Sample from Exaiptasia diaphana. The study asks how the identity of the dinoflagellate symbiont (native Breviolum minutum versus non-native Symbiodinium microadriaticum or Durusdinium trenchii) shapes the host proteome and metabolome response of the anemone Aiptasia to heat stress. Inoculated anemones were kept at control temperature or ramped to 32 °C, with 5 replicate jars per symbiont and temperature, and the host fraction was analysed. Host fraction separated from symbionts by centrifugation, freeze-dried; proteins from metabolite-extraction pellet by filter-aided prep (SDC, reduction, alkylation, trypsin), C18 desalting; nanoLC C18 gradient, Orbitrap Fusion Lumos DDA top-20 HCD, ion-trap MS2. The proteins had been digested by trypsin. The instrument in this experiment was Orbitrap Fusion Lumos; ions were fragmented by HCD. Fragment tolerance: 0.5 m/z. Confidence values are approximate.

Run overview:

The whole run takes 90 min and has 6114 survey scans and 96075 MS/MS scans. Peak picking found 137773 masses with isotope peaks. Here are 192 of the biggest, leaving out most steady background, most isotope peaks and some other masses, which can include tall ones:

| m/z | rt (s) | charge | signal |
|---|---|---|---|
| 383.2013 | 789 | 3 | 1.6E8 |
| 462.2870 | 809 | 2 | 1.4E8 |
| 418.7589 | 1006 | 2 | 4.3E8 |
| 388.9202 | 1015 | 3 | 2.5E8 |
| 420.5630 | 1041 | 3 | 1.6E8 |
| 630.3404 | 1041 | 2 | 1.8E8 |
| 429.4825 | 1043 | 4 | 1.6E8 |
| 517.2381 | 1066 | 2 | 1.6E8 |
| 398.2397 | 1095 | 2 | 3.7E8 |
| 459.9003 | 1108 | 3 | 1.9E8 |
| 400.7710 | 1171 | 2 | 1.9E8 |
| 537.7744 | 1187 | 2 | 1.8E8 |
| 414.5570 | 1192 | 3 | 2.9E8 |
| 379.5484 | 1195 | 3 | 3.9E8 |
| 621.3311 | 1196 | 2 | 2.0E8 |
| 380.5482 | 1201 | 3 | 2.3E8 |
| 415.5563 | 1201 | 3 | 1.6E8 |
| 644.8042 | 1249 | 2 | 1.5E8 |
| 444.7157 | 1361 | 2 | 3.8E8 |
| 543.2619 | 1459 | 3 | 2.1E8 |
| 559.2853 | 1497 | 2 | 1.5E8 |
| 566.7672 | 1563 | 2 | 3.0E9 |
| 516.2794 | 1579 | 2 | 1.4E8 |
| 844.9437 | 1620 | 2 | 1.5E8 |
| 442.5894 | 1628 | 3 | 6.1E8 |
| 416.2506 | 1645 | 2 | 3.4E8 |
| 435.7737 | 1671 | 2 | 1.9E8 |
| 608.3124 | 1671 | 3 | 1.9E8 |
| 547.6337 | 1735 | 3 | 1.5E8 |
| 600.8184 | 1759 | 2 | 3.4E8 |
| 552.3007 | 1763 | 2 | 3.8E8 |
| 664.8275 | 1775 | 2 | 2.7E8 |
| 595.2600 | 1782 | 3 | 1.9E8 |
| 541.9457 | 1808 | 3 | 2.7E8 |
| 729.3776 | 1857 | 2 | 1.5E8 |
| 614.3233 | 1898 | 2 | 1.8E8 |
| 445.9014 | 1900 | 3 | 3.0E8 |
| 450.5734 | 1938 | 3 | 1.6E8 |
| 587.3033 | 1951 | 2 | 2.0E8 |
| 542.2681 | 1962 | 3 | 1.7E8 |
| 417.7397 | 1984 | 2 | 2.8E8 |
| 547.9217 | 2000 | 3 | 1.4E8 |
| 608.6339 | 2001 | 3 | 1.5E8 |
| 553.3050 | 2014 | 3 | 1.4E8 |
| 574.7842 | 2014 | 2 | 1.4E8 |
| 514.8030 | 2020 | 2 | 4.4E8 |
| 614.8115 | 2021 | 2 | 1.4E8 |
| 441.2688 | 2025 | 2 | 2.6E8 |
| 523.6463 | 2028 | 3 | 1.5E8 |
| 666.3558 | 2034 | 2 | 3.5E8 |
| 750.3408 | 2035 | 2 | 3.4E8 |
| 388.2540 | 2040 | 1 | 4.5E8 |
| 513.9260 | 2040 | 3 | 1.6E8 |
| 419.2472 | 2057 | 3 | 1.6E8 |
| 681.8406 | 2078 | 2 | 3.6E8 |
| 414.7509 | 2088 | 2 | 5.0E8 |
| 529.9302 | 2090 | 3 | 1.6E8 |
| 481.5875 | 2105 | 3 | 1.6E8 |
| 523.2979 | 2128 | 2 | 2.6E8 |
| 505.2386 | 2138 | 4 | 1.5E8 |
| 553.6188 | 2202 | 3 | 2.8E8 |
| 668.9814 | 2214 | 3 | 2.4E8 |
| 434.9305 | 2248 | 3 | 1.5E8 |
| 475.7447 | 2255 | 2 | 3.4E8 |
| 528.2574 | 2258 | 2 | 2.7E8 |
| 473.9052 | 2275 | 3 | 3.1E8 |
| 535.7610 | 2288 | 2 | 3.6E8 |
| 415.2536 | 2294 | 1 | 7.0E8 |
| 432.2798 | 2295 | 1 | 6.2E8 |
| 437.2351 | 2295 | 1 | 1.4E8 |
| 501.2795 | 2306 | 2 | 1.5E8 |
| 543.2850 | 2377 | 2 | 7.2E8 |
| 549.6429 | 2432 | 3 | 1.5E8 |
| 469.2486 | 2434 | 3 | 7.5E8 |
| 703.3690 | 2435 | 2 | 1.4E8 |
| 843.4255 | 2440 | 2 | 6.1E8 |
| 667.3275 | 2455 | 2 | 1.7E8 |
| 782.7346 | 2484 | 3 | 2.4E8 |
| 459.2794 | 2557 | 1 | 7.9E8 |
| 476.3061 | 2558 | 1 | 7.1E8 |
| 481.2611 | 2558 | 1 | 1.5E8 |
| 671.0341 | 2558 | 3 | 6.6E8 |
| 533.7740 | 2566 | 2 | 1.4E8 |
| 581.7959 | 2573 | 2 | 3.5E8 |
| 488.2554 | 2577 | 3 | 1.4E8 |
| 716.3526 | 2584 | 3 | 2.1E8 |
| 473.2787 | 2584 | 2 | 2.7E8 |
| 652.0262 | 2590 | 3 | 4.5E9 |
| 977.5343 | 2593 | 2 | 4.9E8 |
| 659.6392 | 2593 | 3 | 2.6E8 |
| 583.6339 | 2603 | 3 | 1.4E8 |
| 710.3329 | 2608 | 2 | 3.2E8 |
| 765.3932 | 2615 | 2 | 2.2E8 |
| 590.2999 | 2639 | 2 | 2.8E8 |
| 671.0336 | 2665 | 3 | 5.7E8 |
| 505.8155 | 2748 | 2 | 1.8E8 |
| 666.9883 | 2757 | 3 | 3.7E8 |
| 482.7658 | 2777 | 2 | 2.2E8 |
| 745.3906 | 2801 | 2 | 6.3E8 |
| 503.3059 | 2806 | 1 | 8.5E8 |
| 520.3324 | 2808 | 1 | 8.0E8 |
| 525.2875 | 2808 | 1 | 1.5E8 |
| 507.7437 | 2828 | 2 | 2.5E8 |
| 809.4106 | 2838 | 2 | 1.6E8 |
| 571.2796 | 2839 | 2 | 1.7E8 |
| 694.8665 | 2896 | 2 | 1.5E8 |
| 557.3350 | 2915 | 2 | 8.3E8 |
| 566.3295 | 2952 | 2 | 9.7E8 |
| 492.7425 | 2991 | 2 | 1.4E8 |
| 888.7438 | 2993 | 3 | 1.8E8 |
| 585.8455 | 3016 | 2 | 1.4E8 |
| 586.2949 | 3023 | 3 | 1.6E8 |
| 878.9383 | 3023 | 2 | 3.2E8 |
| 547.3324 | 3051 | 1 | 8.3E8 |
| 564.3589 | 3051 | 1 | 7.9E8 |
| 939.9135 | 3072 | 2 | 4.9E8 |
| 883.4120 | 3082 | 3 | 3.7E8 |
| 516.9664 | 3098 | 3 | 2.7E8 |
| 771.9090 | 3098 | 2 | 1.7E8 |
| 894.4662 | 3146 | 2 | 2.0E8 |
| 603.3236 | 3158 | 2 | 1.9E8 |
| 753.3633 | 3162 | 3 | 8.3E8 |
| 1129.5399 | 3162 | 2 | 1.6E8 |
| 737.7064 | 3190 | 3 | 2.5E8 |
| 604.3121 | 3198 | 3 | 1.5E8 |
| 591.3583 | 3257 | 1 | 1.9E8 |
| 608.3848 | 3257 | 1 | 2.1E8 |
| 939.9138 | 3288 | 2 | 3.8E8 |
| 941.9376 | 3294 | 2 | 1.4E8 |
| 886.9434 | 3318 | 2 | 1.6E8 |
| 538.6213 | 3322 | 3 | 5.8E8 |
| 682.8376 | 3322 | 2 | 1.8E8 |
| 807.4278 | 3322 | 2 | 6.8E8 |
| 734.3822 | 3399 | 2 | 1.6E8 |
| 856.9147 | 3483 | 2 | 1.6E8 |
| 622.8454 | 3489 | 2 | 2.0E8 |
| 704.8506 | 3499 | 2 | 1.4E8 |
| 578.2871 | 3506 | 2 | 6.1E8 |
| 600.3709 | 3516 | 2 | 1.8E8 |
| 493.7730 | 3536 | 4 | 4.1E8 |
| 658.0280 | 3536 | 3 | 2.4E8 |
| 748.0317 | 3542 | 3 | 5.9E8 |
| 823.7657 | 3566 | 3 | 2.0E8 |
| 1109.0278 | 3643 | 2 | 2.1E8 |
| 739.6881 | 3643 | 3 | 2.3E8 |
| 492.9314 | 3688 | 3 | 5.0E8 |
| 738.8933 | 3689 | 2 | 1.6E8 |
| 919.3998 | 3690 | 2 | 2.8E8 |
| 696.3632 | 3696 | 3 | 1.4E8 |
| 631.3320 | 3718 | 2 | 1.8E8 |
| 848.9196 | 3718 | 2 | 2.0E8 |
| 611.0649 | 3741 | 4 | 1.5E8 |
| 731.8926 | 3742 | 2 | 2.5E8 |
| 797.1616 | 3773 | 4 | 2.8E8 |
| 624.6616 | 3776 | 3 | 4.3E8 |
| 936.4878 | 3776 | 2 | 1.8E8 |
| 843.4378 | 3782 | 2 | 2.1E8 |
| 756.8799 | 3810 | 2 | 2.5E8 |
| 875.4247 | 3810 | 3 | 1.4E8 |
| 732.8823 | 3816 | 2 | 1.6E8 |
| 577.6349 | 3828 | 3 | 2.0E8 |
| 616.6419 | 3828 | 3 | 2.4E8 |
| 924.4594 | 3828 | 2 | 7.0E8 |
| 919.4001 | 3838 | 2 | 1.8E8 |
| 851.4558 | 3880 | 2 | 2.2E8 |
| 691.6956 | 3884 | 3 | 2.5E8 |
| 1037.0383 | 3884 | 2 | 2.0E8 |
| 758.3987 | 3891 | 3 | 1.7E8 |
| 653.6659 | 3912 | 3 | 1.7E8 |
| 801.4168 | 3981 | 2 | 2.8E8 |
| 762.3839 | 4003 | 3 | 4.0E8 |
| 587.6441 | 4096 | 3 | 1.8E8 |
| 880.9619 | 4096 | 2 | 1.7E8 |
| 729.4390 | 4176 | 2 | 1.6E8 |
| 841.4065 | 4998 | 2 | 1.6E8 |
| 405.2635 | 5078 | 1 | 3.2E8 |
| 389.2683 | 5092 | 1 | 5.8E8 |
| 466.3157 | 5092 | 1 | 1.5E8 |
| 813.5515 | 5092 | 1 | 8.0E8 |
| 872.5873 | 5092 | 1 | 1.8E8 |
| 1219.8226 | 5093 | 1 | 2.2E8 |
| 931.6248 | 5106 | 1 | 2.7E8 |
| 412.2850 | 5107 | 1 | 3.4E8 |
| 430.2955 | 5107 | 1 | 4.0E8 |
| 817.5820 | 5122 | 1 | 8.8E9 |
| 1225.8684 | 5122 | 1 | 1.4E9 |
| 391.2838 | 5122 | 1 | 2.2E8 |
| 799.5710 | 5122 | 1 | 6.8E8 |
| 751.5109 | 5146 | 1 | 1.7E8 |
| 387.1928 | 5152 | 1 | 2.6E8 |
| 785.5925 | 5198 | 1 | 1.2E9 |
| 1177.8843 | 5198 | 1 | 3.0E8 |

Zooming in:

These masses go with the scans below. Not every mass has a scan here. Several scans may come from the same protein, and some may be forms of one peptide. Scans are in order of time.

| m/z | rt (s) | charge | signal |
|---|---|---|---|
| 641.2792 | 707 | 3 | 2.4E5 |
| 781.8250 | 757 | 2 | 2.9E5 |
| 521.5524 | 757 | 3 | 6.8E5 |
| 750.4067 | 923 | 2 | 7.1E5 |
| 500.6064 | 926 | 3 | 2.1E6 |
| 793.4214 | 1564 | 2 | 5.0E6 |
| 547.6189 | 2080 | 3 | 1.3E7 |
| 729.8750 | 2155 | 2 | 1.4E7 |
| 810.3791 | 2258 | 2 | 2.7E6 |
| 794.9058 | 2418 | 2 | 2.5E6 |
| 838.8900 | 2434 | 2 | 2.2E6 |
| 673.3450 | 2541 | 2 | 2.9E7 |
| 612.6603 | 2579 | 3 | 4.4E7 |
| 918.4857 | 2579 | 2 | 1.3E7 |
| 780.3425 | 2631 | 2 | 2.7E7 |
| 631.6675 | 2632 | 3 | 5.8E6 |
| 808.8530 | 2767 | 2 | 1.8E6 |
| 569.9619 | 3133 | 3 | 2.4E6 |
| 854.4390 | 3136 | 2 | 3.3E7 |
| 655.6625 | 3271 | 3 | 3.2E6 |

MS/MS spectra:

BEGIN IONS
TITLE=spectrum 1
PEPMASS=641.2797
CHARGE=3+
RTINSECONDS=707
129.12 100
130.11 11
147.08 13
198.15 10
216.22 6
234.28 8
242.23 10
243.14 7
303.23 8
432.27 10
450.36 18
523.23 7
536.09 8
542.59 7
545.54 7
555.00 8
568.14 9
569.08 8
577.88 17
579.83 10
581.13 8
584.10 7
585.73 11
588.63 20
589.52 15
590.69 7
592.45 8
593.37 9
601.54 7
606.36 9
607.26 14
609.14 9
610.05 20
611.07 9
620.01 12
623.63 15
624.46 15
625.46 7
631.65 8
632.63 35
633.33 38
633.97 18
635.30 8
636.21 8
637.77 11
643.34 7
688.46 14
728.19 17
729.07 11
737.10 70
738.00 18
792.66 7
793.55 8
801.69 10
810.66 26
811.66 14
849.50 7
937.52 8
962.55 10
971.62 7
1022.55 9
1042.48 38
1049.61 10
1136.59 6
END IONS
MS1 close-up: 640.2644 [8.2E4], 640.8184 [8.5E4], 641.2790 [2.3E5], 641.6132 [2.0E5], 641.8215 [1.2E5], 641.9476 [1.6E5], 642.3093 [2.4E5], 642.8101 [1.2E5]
Proposed peptides:
1. SSKFPYC[+57.0215]DGSHNSH[+57.0215]NK - 60%
2. SSKFPYC[+57.0215]DGSH[+57.0215]NSHNK - 15%
Positional isomers that this scan does not fully resolve.
From: Iron-binding zinc finger CDGSH type domain-containing protein (A0A913XDZ0), if the peptide is right
Peaks accounted for (top candidate): 129.12 [y1-H2O], 147.08 [y1 or a2], 303.23 [b3], 432.27 [b4-H2O], 450.36 [b4], 633.33 [b11(2+)], 688.46 [y11(2+)], 737.10 [y12(2+)], 793.55 [y6], 810.66 [y13(2+)], 937.52 [y8], 1042.48 [b9]

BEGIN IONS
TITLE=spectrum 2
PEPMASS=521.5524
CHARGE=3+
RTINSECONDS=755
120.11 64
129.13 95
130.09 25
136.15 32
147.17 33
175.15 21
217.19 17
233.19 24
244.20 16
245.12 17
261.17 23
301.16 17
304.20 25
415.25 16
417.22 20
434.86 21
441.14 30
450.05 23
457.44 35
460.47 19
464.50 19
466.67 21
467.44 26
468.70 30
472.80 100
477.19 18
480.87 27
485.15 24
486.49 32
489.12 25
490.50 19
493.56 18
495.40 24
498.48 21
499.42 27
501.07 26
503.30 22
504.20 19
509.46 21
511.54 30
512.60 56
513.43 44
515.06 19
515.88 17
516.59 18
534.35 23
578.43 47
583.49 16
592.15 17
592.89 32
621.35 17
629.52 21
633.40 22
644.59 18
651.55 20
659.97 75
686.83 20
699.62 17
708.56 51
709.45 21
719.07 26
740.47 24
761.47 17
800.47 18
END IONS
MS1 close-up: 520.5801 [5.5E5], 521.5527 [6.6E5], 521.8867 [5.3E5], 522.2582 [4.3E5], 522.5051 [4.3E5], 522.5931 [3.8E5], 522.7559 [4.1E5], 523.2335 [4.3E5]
Proposed peptides:
1. FPYC[+57.0215]DGSHNSHNK - 99%
From: Iron-binding zinc finger CDGSH type domain-containing protein (A0A913XDZ0)
Peaks accounted for: 120.11 [imm F], 129.13 [y1-H2O], 136.15 [imm Y], 147.17 [y1], 217.19 [a2], 245.12 [b2], 261.17 [y2], 441.14 [y8(2+)], 472.80 [y12(3+)], 485.15 [y4], 498.48 [y9(2+)], 578.43 [y10(2+)], 583.49 [b10(2+)], 659.97 [y11(2+)], 708.56 [y12(2+)]

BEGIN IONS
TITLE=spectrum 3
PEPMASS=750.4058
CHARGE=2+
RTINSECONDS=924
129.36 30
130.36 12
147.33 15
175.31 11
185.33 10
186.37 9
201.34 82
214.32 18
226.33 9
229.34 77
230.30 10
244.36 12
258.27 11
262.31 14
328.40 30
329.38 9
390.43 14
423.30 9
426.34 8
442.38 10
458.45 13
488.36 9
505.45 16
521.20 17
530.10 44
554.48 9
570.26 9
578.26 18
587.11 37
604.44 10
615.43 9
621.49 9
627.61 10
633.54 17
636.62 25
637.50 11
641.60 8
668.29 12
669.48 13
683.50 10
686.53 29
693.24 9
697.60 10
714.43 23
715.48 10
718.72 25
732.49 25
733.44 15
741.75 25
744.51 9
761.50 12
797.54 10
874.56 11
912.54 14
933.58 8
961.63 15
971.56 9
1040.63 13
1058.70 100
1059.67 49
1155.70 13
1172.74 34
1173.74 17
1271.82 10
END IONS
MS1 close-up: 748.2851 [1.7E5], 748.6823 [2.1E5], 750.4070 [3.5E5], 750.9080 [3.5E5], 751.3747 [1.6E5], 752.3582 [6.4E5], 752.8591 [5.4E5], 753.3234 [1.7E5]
Proposed peptides:
1. DIVNPSIQKDKDK - 99%
From: Iron-binding zinc finger CDGSH type domain-containing protein (A0A913XDZ0)
Peaks accounted for: 129.36 [y1-H2O], 147.33 [y1], 201.34 [a2], 229.34 [b2], 244.36 [y2-H2O], 262.31 [y2], 328.40 [b3], 390.43 [y3], 442.38 [b4], 488.36 [y4-NH3], 505.45 [y4], 530.10 [y9(2+)], 587.11 [y10(2+)], 615.43 [y5-H2O], 633.54 [y5], 636.62 [y11(2+)], 693.24 [y12(2+)], 741.75 [p-H2O(2+)], 744.51 [y6-NH3], 761.50 [y6], 874.56 [y7], 961.63 [y8], 1058.70 [y9], 1059.67 [y9 iso1], 1172.74 [y10], 1173.74 [y10 iso1], 1271.82 [y11]

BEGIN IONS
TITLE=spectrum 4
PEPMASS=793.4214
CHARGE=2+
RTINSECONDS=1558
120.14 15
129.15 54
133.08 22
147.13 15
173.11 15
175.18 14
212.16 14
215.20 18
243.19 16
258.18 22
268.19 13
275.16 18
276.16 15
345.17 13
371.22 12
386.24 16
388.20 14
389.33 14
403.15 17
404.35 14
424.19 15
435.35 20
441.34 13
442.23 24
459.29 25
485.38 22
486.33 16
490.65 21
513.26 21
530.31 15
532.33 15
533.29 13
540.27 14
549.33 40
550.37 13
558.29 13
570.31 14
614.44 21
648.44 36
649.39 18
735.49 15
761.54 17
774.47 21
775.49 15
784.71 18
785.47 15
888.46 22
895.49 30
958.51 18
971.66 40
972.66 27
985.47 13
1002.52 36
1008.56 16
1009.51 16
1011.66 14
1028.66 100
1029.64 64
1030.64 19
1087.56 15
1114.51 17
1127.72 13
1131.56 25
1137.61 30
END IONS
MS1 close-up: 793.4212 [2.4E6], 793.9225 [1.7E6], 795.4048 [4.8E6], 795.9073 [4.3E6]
Proposed peptides:
1. ATGDNVGPLIVNC[+57.0215]KK - 99%
From: Iron-binding zinc finger CDGSH type domain-containing protein (A0A913XDZ0)
Peaks accounted for: 129.15 [y1-H2O], 147.13 [y1], 173.11 [b2], 212.16 [b3-H2O], 275.16 [y2], 345.17 [b4], 435.35 [y3], 441.34 [b5-H2O], 442.23 [b5-NH3], 459.29 [b5], 530.31 [a6], 532.33 [y4-NH3], 540.27 [b6-H2O], 549.33 [y4], 550.37 [y4 iso1], 558.29 [b6], 648.44 [y5], 649.39 [y5 iso1], 761.54 [y6], 784.71 [p-H2O(2+)], 971.66 [y8], 972.66 [y8 iso1], 1011.66 [y9-NH3], 1028.66 [y9], 1029.64 [y9 iso1], 1127.72 [y10]

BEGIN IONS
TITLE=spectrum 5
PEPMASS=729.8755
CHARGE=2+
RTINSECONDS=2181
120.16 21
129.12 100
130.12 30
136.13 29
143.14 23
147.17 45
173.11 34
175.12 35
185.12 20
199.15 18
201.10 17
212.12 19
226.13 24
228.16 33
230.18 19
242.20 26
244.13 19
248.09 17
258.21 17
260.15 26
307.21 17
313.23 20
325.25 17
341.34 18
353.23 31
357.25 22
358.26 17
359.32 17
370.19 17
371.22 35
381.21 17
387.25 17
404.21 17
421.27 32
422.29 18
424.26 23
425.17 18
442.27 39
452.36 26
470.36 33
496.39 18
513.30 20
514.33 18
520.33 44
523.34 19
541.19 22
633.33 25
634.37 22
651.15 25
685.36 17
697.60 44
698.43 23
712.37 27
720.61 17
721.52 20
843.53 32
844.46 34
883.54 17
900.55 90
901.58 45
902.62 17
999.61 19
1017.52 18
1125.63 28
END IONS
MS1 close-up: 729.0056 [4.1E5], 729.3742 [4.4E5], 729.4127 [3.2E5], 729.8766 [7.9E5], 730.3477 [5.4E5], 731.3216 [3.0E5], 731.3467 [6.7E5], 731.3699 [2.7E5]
Proposed peptides:
1. ATGDNVGPLIVNC[+57.0215]K at M+1 - 99%
From: Iron-binding zinc finger CDGSH type domain-containing protein (A0A913XDZ0)
Peaks accounted for: 129.12 [y1-H2O], 147.17 [y1], 173.11 [b2], 212.12 [b3-H2O], 230.18 [b3], 307.21 [y2], 404.21 [y3-NH3], 421.27 [y3], 442.27 [b5-NH3], 520.33 [y4], 541.19 [b6-NH3], 633.33 [y5], 712.37 [b8], 720.61 [p-H2O(2+)], 843.53 [y7], 883.54 [y8-NH3], 900.55 [y8], 901.58 [y8 iso1], 999.61 [y9]

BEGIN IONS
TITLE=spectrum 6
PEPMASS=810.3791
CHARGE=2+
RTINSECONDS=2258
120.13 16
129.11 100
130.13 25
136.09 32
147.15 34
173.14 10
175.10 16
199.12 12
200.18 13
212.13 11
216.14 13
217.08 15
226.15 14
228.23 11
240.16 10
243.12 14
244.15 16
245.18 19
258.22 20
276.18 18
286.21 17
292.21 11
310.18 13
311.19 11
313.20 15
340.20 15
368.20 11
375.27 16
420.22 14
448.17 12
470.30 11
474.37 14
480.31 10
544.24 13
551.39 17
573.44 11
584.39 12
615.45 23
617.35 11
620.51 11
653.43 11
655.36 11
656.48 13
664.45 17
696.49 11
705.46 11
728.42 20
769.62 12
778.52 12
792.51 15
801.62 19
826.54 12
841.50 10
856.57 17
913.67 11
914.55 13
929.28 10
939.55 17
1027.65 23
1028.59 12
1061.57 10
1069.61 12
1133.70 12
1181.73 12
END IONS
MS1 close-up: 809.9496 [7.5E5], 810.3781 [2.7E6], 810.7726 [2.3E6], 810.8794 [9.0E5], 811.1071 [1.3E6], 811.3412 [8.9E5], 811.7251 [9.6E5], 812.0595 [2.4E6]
Proposed peptides:
1. FPNQNYQIASM[+15.9949]YK - 99%
From: Vitelline membrane outer layer protein 1 homolog (A0A913WQK0)
Peaks accounted for: 129.11 [y1-H2O], 136.09 [imm Y], 147.15 [y1], 217.08 [a2], 245.18 [b2], 292.21 [y2-H2O], 310.18 [y2], 470.30 [b4-NH3], 544.24 [y4], 615.45 [y5], 728.42 [y6], 801.62 [p-H2O(2+)], 856.57 [y7], 1133.70 [y9]

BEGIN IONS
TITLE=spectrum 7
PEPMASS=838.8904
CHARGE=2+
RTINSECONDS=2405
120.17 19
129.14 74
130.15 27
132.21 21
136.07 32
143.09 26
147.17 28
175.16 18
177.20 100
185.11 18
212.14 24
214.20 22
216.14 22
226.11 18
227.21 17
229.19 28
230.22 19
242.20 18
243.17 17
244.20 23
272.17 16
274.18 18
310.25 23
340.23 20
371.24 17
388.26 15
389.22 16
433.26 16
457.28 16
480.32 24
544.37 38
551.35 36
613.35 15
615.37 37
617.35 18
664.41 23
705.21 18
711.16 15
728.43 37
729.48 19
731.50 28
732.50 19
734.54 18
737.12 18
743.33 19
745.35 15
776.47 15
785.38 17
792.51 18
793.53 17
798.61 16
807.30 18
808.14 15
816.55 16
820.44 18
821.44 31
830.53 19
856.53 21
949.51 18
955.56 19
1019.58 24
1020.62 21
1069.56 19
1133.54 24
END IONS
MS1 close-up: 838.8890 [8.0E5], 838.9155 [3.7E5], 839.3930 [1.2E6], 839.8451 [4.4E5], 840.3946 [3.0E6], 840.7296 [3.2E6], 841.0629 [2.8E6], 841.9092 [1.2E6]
Compared with scan 6, the neutral mass is about 57.02 Da heavier. The peaks in common include scan 6's y1, y2, y5, y6 and y7.
Proposed peptides:
1. [+57.0215]-FPNQNYQIASM[+15.9949]YK - 90%
From: Vitelline membrane outer layer protein 1 homolog (A0A913WQK0)
Peaks accounted for: 120.17 [imm F], 129.14 [y1-H2O], 136.07 [imm Y], 147.17 [y1], 177.20 [a1], 274.18 [a2], 310.25 [y2], 388.26 [a3], 457.28 [y3], 544.37 [y4 or b4], 615.37 [y5], 728.43 [y6], 729.48 [y6 iso1], 737.12 [y12(2+)], 821.44 [b6], 856.53 [y7], 949.51 [b7], 1019.58 [y8], 1133.54 [y9 or b9]

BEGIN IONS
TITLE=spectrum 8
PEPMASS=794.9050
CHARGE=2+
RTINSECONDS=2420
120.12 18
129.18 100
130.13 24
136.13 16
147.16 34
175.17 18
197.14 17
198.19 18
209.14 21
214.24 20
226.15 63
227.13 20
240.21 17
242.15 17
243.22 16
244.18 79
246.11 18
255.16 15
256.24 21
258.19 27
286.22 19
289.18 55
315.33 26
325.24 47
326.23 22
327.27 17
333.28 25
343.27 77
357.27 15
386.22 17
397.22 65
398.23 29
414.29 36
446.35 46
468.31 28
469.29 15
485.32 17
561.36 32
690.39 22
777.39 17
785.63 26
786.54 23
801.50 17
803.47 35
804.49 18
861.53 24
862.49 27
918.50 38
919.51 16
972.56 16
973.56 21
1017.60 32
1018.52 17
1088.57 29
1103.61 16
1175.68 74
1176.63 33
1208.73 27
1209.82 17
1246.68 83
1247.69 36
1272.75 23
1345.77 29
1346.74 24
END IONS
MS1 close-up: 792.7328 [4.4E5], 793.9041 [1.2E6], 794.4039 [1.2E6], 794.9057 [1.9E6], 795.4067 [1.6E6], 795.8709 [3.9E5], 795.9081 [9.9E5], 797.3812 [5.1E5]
Proposed peptides:
1. DKVASAVDIEDLGEK - 99%
From: Iron-binding zinc finger CDGSH type domain-containing protein (A0A913XDZ0)
Peaks accounted for: 129.18 [y1-H2O], 147.16 [y1], 226.15 [b2-H2O], 244.18 [b2], 258.19 [y2-H2O], 315.33 [a3], 325.24 [b3-H2O], 333.28 [y3], 343.27 [b3], 386.22 [a4], 397.22 [b4-NH3], 414.29 [b4], 446.35 [y4], 561.36 [y5], 690.39 [y6], 803.47 [y7], 804.49 [y7 iso1], 918.50 [y8], 919.51 [y8 iso1], 1017.60 [y9], 1018.52 [y9 iso1], 1088.57 [y10], 1175.68 [y11], 1176.63 [y11 iso1], 1246.68 [y12], 1247.69 [y12 iso1], 1345.77 [y13], 1346.74 [y13 iso1]

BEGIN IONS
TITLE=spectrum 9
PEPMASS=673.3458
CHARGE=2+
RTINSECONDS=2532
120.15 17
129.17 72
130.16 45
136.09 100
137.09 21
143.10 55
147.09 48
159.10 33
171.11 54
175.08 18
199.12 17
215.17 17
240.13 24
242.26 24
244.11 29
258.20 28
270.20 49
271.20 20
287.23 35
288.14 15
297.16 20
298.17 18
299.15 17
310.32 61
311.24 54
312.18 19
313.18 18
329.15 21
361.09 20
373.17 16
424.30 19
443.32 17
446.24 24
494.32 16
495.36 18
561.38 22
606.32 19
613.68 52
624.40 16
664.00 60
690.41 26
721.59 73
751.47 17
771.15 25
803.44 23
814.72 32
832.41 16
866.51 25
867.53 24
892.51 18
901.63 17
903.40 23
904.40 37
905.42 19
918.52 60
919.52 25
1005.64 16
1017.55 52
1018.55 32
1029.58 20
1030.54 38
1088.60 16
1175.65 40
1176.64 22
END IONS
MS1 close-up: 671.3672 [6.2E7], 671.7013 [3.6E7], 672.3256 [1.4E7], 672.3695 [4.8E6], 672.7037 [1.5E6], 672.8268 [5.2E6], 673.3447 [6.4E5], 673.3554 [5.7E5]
Compared with scan 8, the neutral mass is about 243.12 Da lighter. The peaks in common include scan 8's y4, y5, y6, y7, y8, y9, y10 and y11. Moved by the same mass: scan 8's b4 to 171.11 (b2 here).
Proposed peptides:
1. VASAVDIEDLGEK - 99%
From: Iron-binding zinc finger CDGSH type domain-containing protein (A0A913XDZ0)
Peaks accounted for: 129.17 [y1-H2O], 143.10 [a2], 147.09 [y1], 171.11 [b2], 240.13 [b3-H2O], 258.20 [b3], 329.15 [b4], 446.24 [y4], 561.38 [y5], 690.41 [y6], 803.44 [y7], 918.52 [y8], 919.52 [y8 iso1], 1017.55 [y9], 1018.55 [y9 iso1], 1088.60 [y10], 1175.65 [y11], 1176.64 [y11 iso1]

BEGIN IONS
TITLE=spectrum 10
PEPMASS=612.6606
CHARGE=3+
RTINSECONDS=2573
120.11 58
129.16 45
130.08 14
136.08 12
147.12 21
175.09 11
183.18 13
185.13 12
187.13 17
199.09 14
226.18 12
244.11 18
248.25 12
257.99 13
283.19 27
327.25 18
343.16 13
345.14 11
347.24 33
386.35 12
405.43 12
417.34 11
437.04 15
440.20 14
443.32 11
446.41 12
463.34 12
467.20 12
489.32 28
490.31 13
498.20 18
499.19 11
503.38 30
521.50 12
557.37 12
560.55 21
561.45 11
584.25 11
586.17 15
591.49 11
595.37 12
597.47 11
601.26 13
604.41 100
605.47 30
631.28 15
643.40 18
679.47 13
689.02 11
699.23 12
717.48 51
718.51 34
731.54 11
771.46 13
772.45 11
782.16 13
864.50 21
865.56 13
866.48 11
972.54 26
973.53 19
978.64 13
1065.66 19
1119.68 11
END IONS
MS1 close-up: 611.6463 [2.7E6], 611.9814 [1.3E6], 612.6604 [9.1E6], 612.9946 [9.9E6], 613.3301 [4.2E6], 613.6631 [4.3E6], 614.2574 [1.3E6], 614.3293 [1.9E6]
Proposed peptides:
1. KLSC[+57.0215]PGQSNFLTGVSIK - 99%
From: Vitelline membrane outer layer protein 1 homolog (A0A913WQK0)
Peaks accounted for: 120.11 [imm F], 129.16 [y1-H2O], 147.12 [y1], 347.24 [y3], 386.35 [b7(2+)], 446.41 [y4], 489.32 [b4], 503.38 [y5], 560.55 [b10(2+)], 597.47 [y11(2+)], 604.41 [y6], 605.47 [y6 iso1], 643.40 [b6], 717.48 [y7], 771.46 [b7], 864.50 [y8], 865.56 [y8 iso1], 972.54 [b9], 973.53 [b9 iso1], 978.64 [y9], 1065.66 [y10], 1119.68 [b10]

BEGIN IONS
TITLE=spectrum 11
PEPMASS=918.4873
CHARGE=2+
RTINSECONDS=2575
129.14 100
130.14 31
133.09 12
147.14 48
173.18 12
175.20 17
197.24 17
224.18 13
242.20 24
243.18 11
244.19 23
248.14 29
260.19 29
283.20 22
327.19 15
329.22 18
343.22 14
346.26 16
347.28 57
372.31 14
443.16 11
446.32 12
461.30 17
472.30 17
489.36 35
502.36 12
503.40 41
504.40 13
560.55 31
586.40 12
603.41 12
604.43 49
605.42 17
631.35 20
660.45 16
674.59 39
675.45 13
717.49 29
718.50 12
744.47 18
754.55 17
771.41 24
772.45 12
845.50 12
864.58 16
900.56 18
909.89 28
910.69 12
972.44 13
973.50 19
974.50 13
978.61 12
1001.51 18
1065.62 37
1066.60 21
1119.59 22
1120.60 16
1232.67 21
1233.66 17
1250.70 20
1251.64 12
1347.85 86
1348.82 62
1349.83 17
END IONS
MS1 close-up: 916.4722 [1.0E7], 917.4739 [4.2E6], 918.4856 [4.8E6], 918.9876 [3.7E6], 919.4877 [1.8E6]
Same neutral mass as scan 10, in a different charge state and at about the same time. Recurring here: that scan's y3, y4, y5, y6, y7, y8, y9 and y10.
Proposed peptides:
1. KLSC[+57.0215]PGQSNFLTGVSIK - 99%
From: Vitelline membrane outer layer protein 1 homolog (A0A913WQK0)
Peaks accounted for: 129.14 [y1-H2O], 147.14 [y1], 224.18 [b2-H2O], 242.20 [b2], 260.19 [y2], 329.22 [b3], 347.28 [y3], 446.32 [y4], 461.30 [a4], 472.30 [b4-NH3], 489.36 [b4], 503.40 [y5], 504.40 [y5 iso1], 560.55 [b10(2+)], 586.40 [b5 or y6-H2O], 604.43 [y6], 605.42 [y6 iso1], 674.59 [y13(2+)], 717.49 [y7], 718.50 [y7 iso1], 754.55 [y14(2+)], 771.41 [b7], 772.45 [b7 iso1], 845.50 [b16(2+) or y16-H2O(2+)], 864.58 [y8], 972.44 [b9], 978.61 [y9], 1065.62 [y10], 1066.60 [y10 iso1], 1119.59 [b10], 1120.60 [b10 iso1], 1232.67 [b11], 1250.70 [y12], 1251.64 [y12 iso1], 1347.85 [y13], 1348.82 [y13 iso1]

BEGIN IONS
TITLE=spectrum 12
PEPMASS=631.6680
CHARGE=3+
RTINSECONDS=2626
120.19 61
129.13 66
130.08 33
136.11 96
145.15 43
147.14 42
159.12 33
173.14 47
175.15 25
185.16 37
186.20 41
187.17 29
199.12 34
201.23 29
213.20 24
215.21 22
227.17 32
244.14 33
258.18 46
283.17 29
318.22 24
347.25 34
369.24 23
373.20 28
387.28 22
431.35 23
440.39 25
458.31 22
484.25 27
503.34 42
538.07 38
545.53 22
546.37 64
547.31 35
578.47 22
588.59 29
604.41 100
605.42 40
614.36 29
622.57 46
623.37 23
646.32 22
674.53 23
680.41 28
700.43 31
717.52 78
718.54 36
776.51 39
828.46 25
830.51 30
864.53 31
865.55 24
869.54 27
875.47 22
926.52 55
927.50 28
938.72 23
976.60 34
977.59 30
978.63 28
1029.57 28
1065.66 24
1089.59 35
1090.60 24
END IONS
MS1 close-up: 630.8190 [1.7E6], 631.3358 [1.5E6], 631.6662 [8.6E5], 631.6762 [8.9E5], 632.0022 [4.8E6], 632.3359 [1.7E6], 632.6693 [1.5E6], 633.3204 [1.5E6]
Compared with scan 11, the neutral mass is about 57.02 Da heavier. Shared peaks include that scan's y1, y3, y5, y6, y7, y8, y10 and y13(2+). Shifted by that mass: scan 11's b4 to 546.37, b7 to 828.46, b9 to 1029.57.
Proposed peptides:
1. [+57.0215]-KLSC[+57.0215]PGQSNFLTGVSIK - 85%
From: Vitelline membrane outer layer protein 1 homolog (A0A913WQK0)
Peaks accounted for: 120.19 [imm F], 129.13 [y1-H2O], 147.14 [y1], 186.20 [b1], 347.25 [y3], 369.24 [b3-NH3], 458.31 [b8(2+)], 503.34 [y5], 546.37 [b4], 588.59 [y11-H2O(2+) or b10(2+)], 604.41 [y6], 605.42 [y6 iso1], 674.53 [y13(2+)], 700.43 [b6], 717.52 [y7], 718.54 [y7 iso1], 828.46 [b7], 864.53 [y8], 1029.57 [b9], 1065.66 [y10]

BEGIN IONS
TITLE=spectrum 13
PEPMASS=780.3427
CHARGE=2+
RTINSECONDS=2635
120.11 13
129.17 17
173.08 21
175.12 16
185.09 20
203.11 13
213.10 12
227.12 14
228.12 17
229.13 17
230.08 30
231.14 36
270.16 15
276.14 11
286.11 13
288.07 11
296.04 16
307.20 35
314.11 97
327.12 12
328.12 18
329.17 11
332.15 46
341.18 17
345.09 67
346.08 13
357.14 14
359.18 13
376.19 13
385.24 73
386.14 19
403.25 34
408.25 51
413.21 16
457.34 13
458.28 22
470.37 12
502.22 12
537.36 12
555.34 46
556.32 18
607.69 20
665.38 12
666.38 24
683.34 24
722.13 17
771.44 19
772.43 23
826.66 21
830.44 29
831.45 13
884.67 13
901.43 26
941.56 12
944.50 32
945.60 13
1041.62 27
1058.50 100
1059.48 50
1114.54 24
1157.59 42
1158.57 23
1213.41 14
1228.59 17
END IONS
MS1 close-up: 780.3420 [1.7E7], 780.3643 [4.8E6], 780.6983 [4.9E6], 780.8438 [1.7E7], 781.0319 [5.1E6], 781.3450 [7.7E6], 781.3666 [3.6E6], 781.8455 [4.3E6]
Proposed peptides:
1. DDTAVNNFQFTC[+57.0215]K - 99%
From: Vitelline membrane outer layer protein 1 homolog (A0A913WQK0)
Peaks accounted for: 120.11 [imm F], 129.17 [y1-H2O], 203.11 [a2], 213.10 [b2-H2O], 231.14 [b2], 307.20 [y2], 314.11 [b3-H2O], 332.15 [b3], 385.24 [b4-H2O], 386.14 [b4-H2O iso1], 403.25 [b4], 408.25 [y3], 502.22 [b5], 555.34 [y4], 556.32 [y4 iso1], 665.38 [y5-H2O or y11(2+)], 666.38 [y5-NH3], 683.34 [y5], 771.44 [p-H2O(2+)], 830.44 [y6], 831.45 [y6 iso1], 944.50 [y7], 945.60 [y7 iso1], 1058.50 [y8], 1059.48 [y8 iso1], 1157.59 [y9], 1158.57 [y9 iso1], 1228.59 [y10]

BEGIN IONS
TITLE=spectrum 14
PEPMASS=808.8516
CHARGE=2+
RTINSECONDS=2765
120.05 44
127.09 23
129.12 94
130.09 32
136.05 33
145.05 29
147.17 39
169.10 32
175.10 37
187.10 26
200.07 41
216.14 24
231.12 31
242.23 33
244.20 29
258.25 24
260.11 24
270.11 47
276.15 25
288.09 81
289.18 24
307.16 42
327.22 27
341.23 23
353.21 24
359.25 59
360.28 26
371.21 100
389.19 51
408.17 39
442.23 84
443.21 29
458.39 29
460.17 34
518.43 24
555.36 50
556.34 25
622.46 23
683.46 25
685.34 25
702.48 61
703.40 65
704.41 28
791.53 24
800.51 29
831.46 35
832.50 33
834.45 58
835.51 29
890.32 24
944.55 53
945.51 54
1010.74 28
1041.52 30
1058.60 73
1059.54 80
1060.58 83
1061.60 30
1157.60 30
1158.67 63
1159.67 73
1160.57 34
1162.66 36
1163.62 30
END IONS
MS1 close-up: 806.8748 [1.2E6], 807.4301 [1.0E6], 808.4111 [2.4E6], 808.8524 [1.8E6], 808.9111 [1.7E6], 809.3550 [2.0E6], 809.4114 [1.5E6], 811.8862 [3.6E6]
Against scan 13, the neutral mass is about 57.02 Da heavier. Recurring here: that scan's y2, y3, y4, y5, y7, y8 and y9. Shifted by that mass: scan 13's b2 to 288.09, b3 to 389.19, b4 to 460.17.
Proposed peptides:
1. [+57.0215]-DDTAVNNFQFTC[+57.0215]K - 50%
2. DD[+57.0215]TAVNNFQFTC[+57.0215]K - 10%
3. D[+57.0215]DTAVNNFQFTC[+57.0215]K - 10%
Positional isomers that this scan does not fully resolve.
From: Vitelline membrane outer layer protein 1 homolog (A0A913WQK0), if the peptide is right
Peaks accounted for (top candidate): 120.05 [imm F], 129.12 [y1-H2O], 145.05 [a1], 147.17 [y1], 260.11 [a2], 270.11 [b2-H2O], 288.09 [b2], 307.16 [y2], 371.21 [b3-H2O], 389.19 [b3], 408.17 [y3], 442.23 [b4-H2O], 443.21 [b4-H2O iso1], 460.17 [b4], 555.36 [y4], 683.46 [y5], 944.55 [y7], 1058.60 [y8], 1157.60 [y9]

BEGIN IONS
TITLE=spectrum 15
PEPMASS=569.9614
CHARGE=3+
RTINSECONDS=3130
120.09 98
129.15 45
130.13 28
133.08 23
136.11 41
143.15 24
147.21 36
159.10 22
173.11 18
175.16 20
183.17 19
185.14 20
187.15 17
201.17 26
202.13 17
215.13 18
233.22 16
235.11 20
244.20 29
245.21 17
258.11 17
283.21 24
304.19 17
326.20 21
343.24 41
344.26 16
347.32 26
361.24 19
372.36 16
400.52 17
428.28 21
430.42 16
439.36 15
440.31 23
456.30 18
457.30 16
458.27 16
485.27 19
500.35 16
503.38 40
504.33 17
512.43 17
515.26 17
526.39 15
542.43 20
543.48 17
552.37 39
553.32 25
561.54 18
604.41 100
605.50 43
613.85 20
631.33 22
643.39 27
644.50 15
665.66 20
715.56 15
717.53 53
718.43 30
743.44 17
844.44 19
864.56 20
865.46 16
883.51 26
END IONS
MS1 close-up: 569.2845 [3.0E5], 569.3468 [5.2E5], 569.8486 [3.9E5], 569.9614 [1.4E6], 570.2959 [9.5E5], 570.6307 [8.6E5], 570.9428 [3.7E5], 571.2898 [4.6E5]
Compared with scan 10, this peptide measures about 128.10 Da lighter. Shared peaks include scan 10's y1, y3, y5, y6, y7 and y8. Moved by the same mass: scan 10's b4 to 361.24 (b3 here), b6 to 515.26 (b5 here), b7 to 643.39 (b6 here), b9 to 844.44 (b8 here).
Proposed peptides:
1. LSC[+57.0215]PGQSNFLTGVSIK - 99%
From: Vitelline membrane outer layer protein 1 homolog (A0A913WQK0)
Peaks accounted for: 120.09 [imm F], 129.15 [y1-H2O], 147.21 [y1], 183.17 [b2-H2O], 201.17 [b2], 343.24 [b3-H2O], 347.32 [y3], 361.24 [b3], 440.31 [b4-H2O], 458.27 [b4], 503.38 [y5], 504.33 [y5 iso1], 515.26 [b5], 604.41 [y6], 605.50 [y6 iso1], 643.39 [b6], 717.53 [y7], 718.43 [y7 iso1], 844.44 [b8], 864.56 [y8]

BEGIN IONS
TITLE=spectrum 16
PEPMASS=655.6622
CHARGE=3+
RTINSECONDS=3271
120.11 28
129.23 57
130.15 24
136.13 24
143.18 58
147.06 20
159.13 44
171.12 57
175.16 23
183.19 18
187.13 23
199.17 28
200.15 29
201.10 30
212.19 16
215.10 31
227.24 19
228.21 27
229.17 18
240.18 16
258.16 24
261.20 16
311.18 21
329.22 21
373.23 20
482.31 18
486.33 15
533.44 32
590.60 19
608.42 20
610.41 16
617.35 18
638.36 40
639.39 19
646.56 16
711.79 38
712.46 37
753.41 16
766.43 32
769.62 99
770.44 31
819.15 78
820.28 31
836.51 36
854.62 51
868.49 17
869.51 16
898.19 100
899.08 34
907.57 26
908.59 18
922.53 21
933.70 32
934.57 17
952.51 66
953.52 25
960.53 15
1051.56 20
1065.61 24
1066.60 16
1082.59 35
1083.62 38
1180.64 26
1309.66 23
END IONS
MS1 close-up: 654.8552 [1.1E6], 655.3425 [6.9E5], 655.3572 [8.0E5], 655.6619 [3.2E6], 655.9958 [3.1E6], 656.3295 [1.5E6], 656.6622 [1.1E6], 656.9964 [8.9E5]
Relative to scan 9, the neutral mass is about 619.29 Da heavier. Recurring here: scan 9's b2, b3 and b4. Shifted by that mass: that scan's y1 to 766.43 (y6 here), y4 to 1065.61 (y9 here), y5 to 1180.64 (y10 here), y6 to 1309.66 (y11 here).
Proposed peptides:
1. VASAVDIEDLGEKGVFC[+57.0215]R - 99%
From: Iron-binding zinc finger CDGSH type domain-containing protein (A0A913XDZ0)
Peaks accounted for: 120.11 [imm F], 143.18 [a2], 171.12 [b2], 175.16 [y1], 240.18 [b3-H2O], 258.16 [b3], 311.18 [b4-H2O], 329.22 [b4], 482.31 [y3], 533.44 [y9(2+)], 638.36 [y5], 639.39 [y5 iso1], 646.56 [y11-H2O(2+)], 711.79 [y12(2+)], 766.43 [y6], 769.62 [y13(2+)], 819.15 [y14(2+)], 854.62 [y15(2+)], 898.19 [y16(2+)], 933.70 [y17(2+)], 952.51 [y8], 953.52 [y8 iso1], 1065.61 [y9], 1066.60 [y9 iso1], 1180.64 [y10], 1309.66 [y11]

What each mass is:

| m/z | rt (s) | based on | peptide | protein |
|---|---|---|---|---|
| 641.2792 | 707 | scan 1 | SSKFPYC[+57.0215]DGSHNSH[+57.0215]NK (uncertain) | Iron-binding zinc finger CDGSH type domain-containing protein (A0A913XDZ0), if the peptide is right |
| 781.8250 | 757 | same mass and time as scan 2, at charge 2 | FPYC[+57.0215]DGSHNSHNK | Iron-binding zinc finger CDGSH type domain-containing protein (A0A913XDZ0) |
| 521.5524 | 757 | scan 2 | FPYC[+57.0215]DGSHNSHNK | Iron-binding zinc finger CDGSH type domain-containing protein (A0A913XDZ0) |
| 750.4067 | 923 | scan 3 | DIVNPSIQKDKDK | Iron-binding zinc finger CDGSH type domain-containing protein (A0A913XDZ0) |
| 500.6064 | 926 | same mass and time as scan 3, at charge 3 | DIVNPSIQKDKDK | Iron-binding zinc finger CDGSH type domain-containing protein (A0A913XDZ0) |
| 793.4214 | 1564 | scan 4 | ATGDNVGPLIVNC[+57.0215]KK | Iron-binding zinc finger CDGSH type domain-containing protein (A0A913XDZ0) |
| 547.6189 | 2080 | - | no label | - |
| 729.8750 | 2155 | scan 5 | ATGDNVGPLIVNC[+57.0215]K at M+1 | Iron-binding zinc finger CDGSH type domain-containing protein (A0A913XDZ0) |
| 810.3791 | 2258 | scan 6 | FPNQNYQIASM[+15.9949]YK | Vitelline membrane outer layer protein 1 homolog (A0A913WQK0) |
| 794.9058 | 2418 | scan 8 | DKVASAVDIEDLGEK | Iron-binding zinc finger CDGSH type domain-containing protein (A0A913XDZ0) |
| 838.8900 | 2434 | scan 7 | [+57.0215]-FPNQNYQIASM[+15.9949]YK | Vitelline membrane outer layer protein 1 homolog (A0A913WQK0) |
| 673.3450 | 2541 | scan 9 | VASAVDIEDLGEK | Iron-binding zinc finger CDGSH type domain-containing protein (A0A913XDZ0) |
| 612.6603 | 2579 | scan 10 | KLSC[+57.0215]PGQSNFLTGVSIK | Vitelline membrane outer layer protein 1 homolog (A0A913WQK0) |
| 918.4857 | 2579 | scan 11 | KLSC[+57.0215]PGQSNFLTGVSIK | Vitelline membrane outer layer protein 1 homolog (A0A913WQK0) |
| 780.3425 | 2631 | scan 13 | DDTAVNNFQFTC[+57.0215]K | Vitelline membrane outer layer protein 1 homolog (A0A913WQK0) |
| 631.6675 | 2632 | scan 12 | [+57.0215]-KLSC[+57.0215]PGQSNFLTGVSIK | Vitelline membrane outer layer protein 1 homolog (A0A913WQK0) |
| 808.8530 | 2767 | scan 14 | [+57.0215]-DDTAVNNFQFTC[+57.0215]K (uncertain) | Vitelline membrane outer layer protein 1 homolog (A0A913WQK0), if the peptide is right |
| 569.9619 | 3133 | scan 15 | LSC[+57.0215]PGQSNFLTGVSIK | Vitelline membrane outer layer protein 1 homolog (A0A913WQK0) |
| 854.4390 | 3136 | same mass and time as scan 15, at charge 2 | LSC[+57.0215]PGQSNFLTGVSIK | Vitelline membrane outer layer protein 1 homolog (A0A913WQK0) |
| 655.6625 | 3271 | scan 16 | VASAVDIEDLGEKGVFC[+57.0215]R | Iron-binding zinc finger CDGSH type domain-containing protein (A0A913XDZ0) |

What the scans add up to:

- Scans 2, 3, 4, 5, 8, 9 and 16: 7 peptides of Iron-binding zinc finger CDGSH type domain-containing protein (A0A913XDZ0). These scans cover residues 39-69 and 76-103 of its 105 residues. Scan 1 may belong here too.
- Scans 6, 7, 10, 11, 12, 13 and 15: 4 peptides of Vitelline membrane outer layer protein 1 homolog (A0A913WQK0). These scans cover residues 83-95, 103-119 and 128-140 of its 202 residues. Scan 14 may belong here too.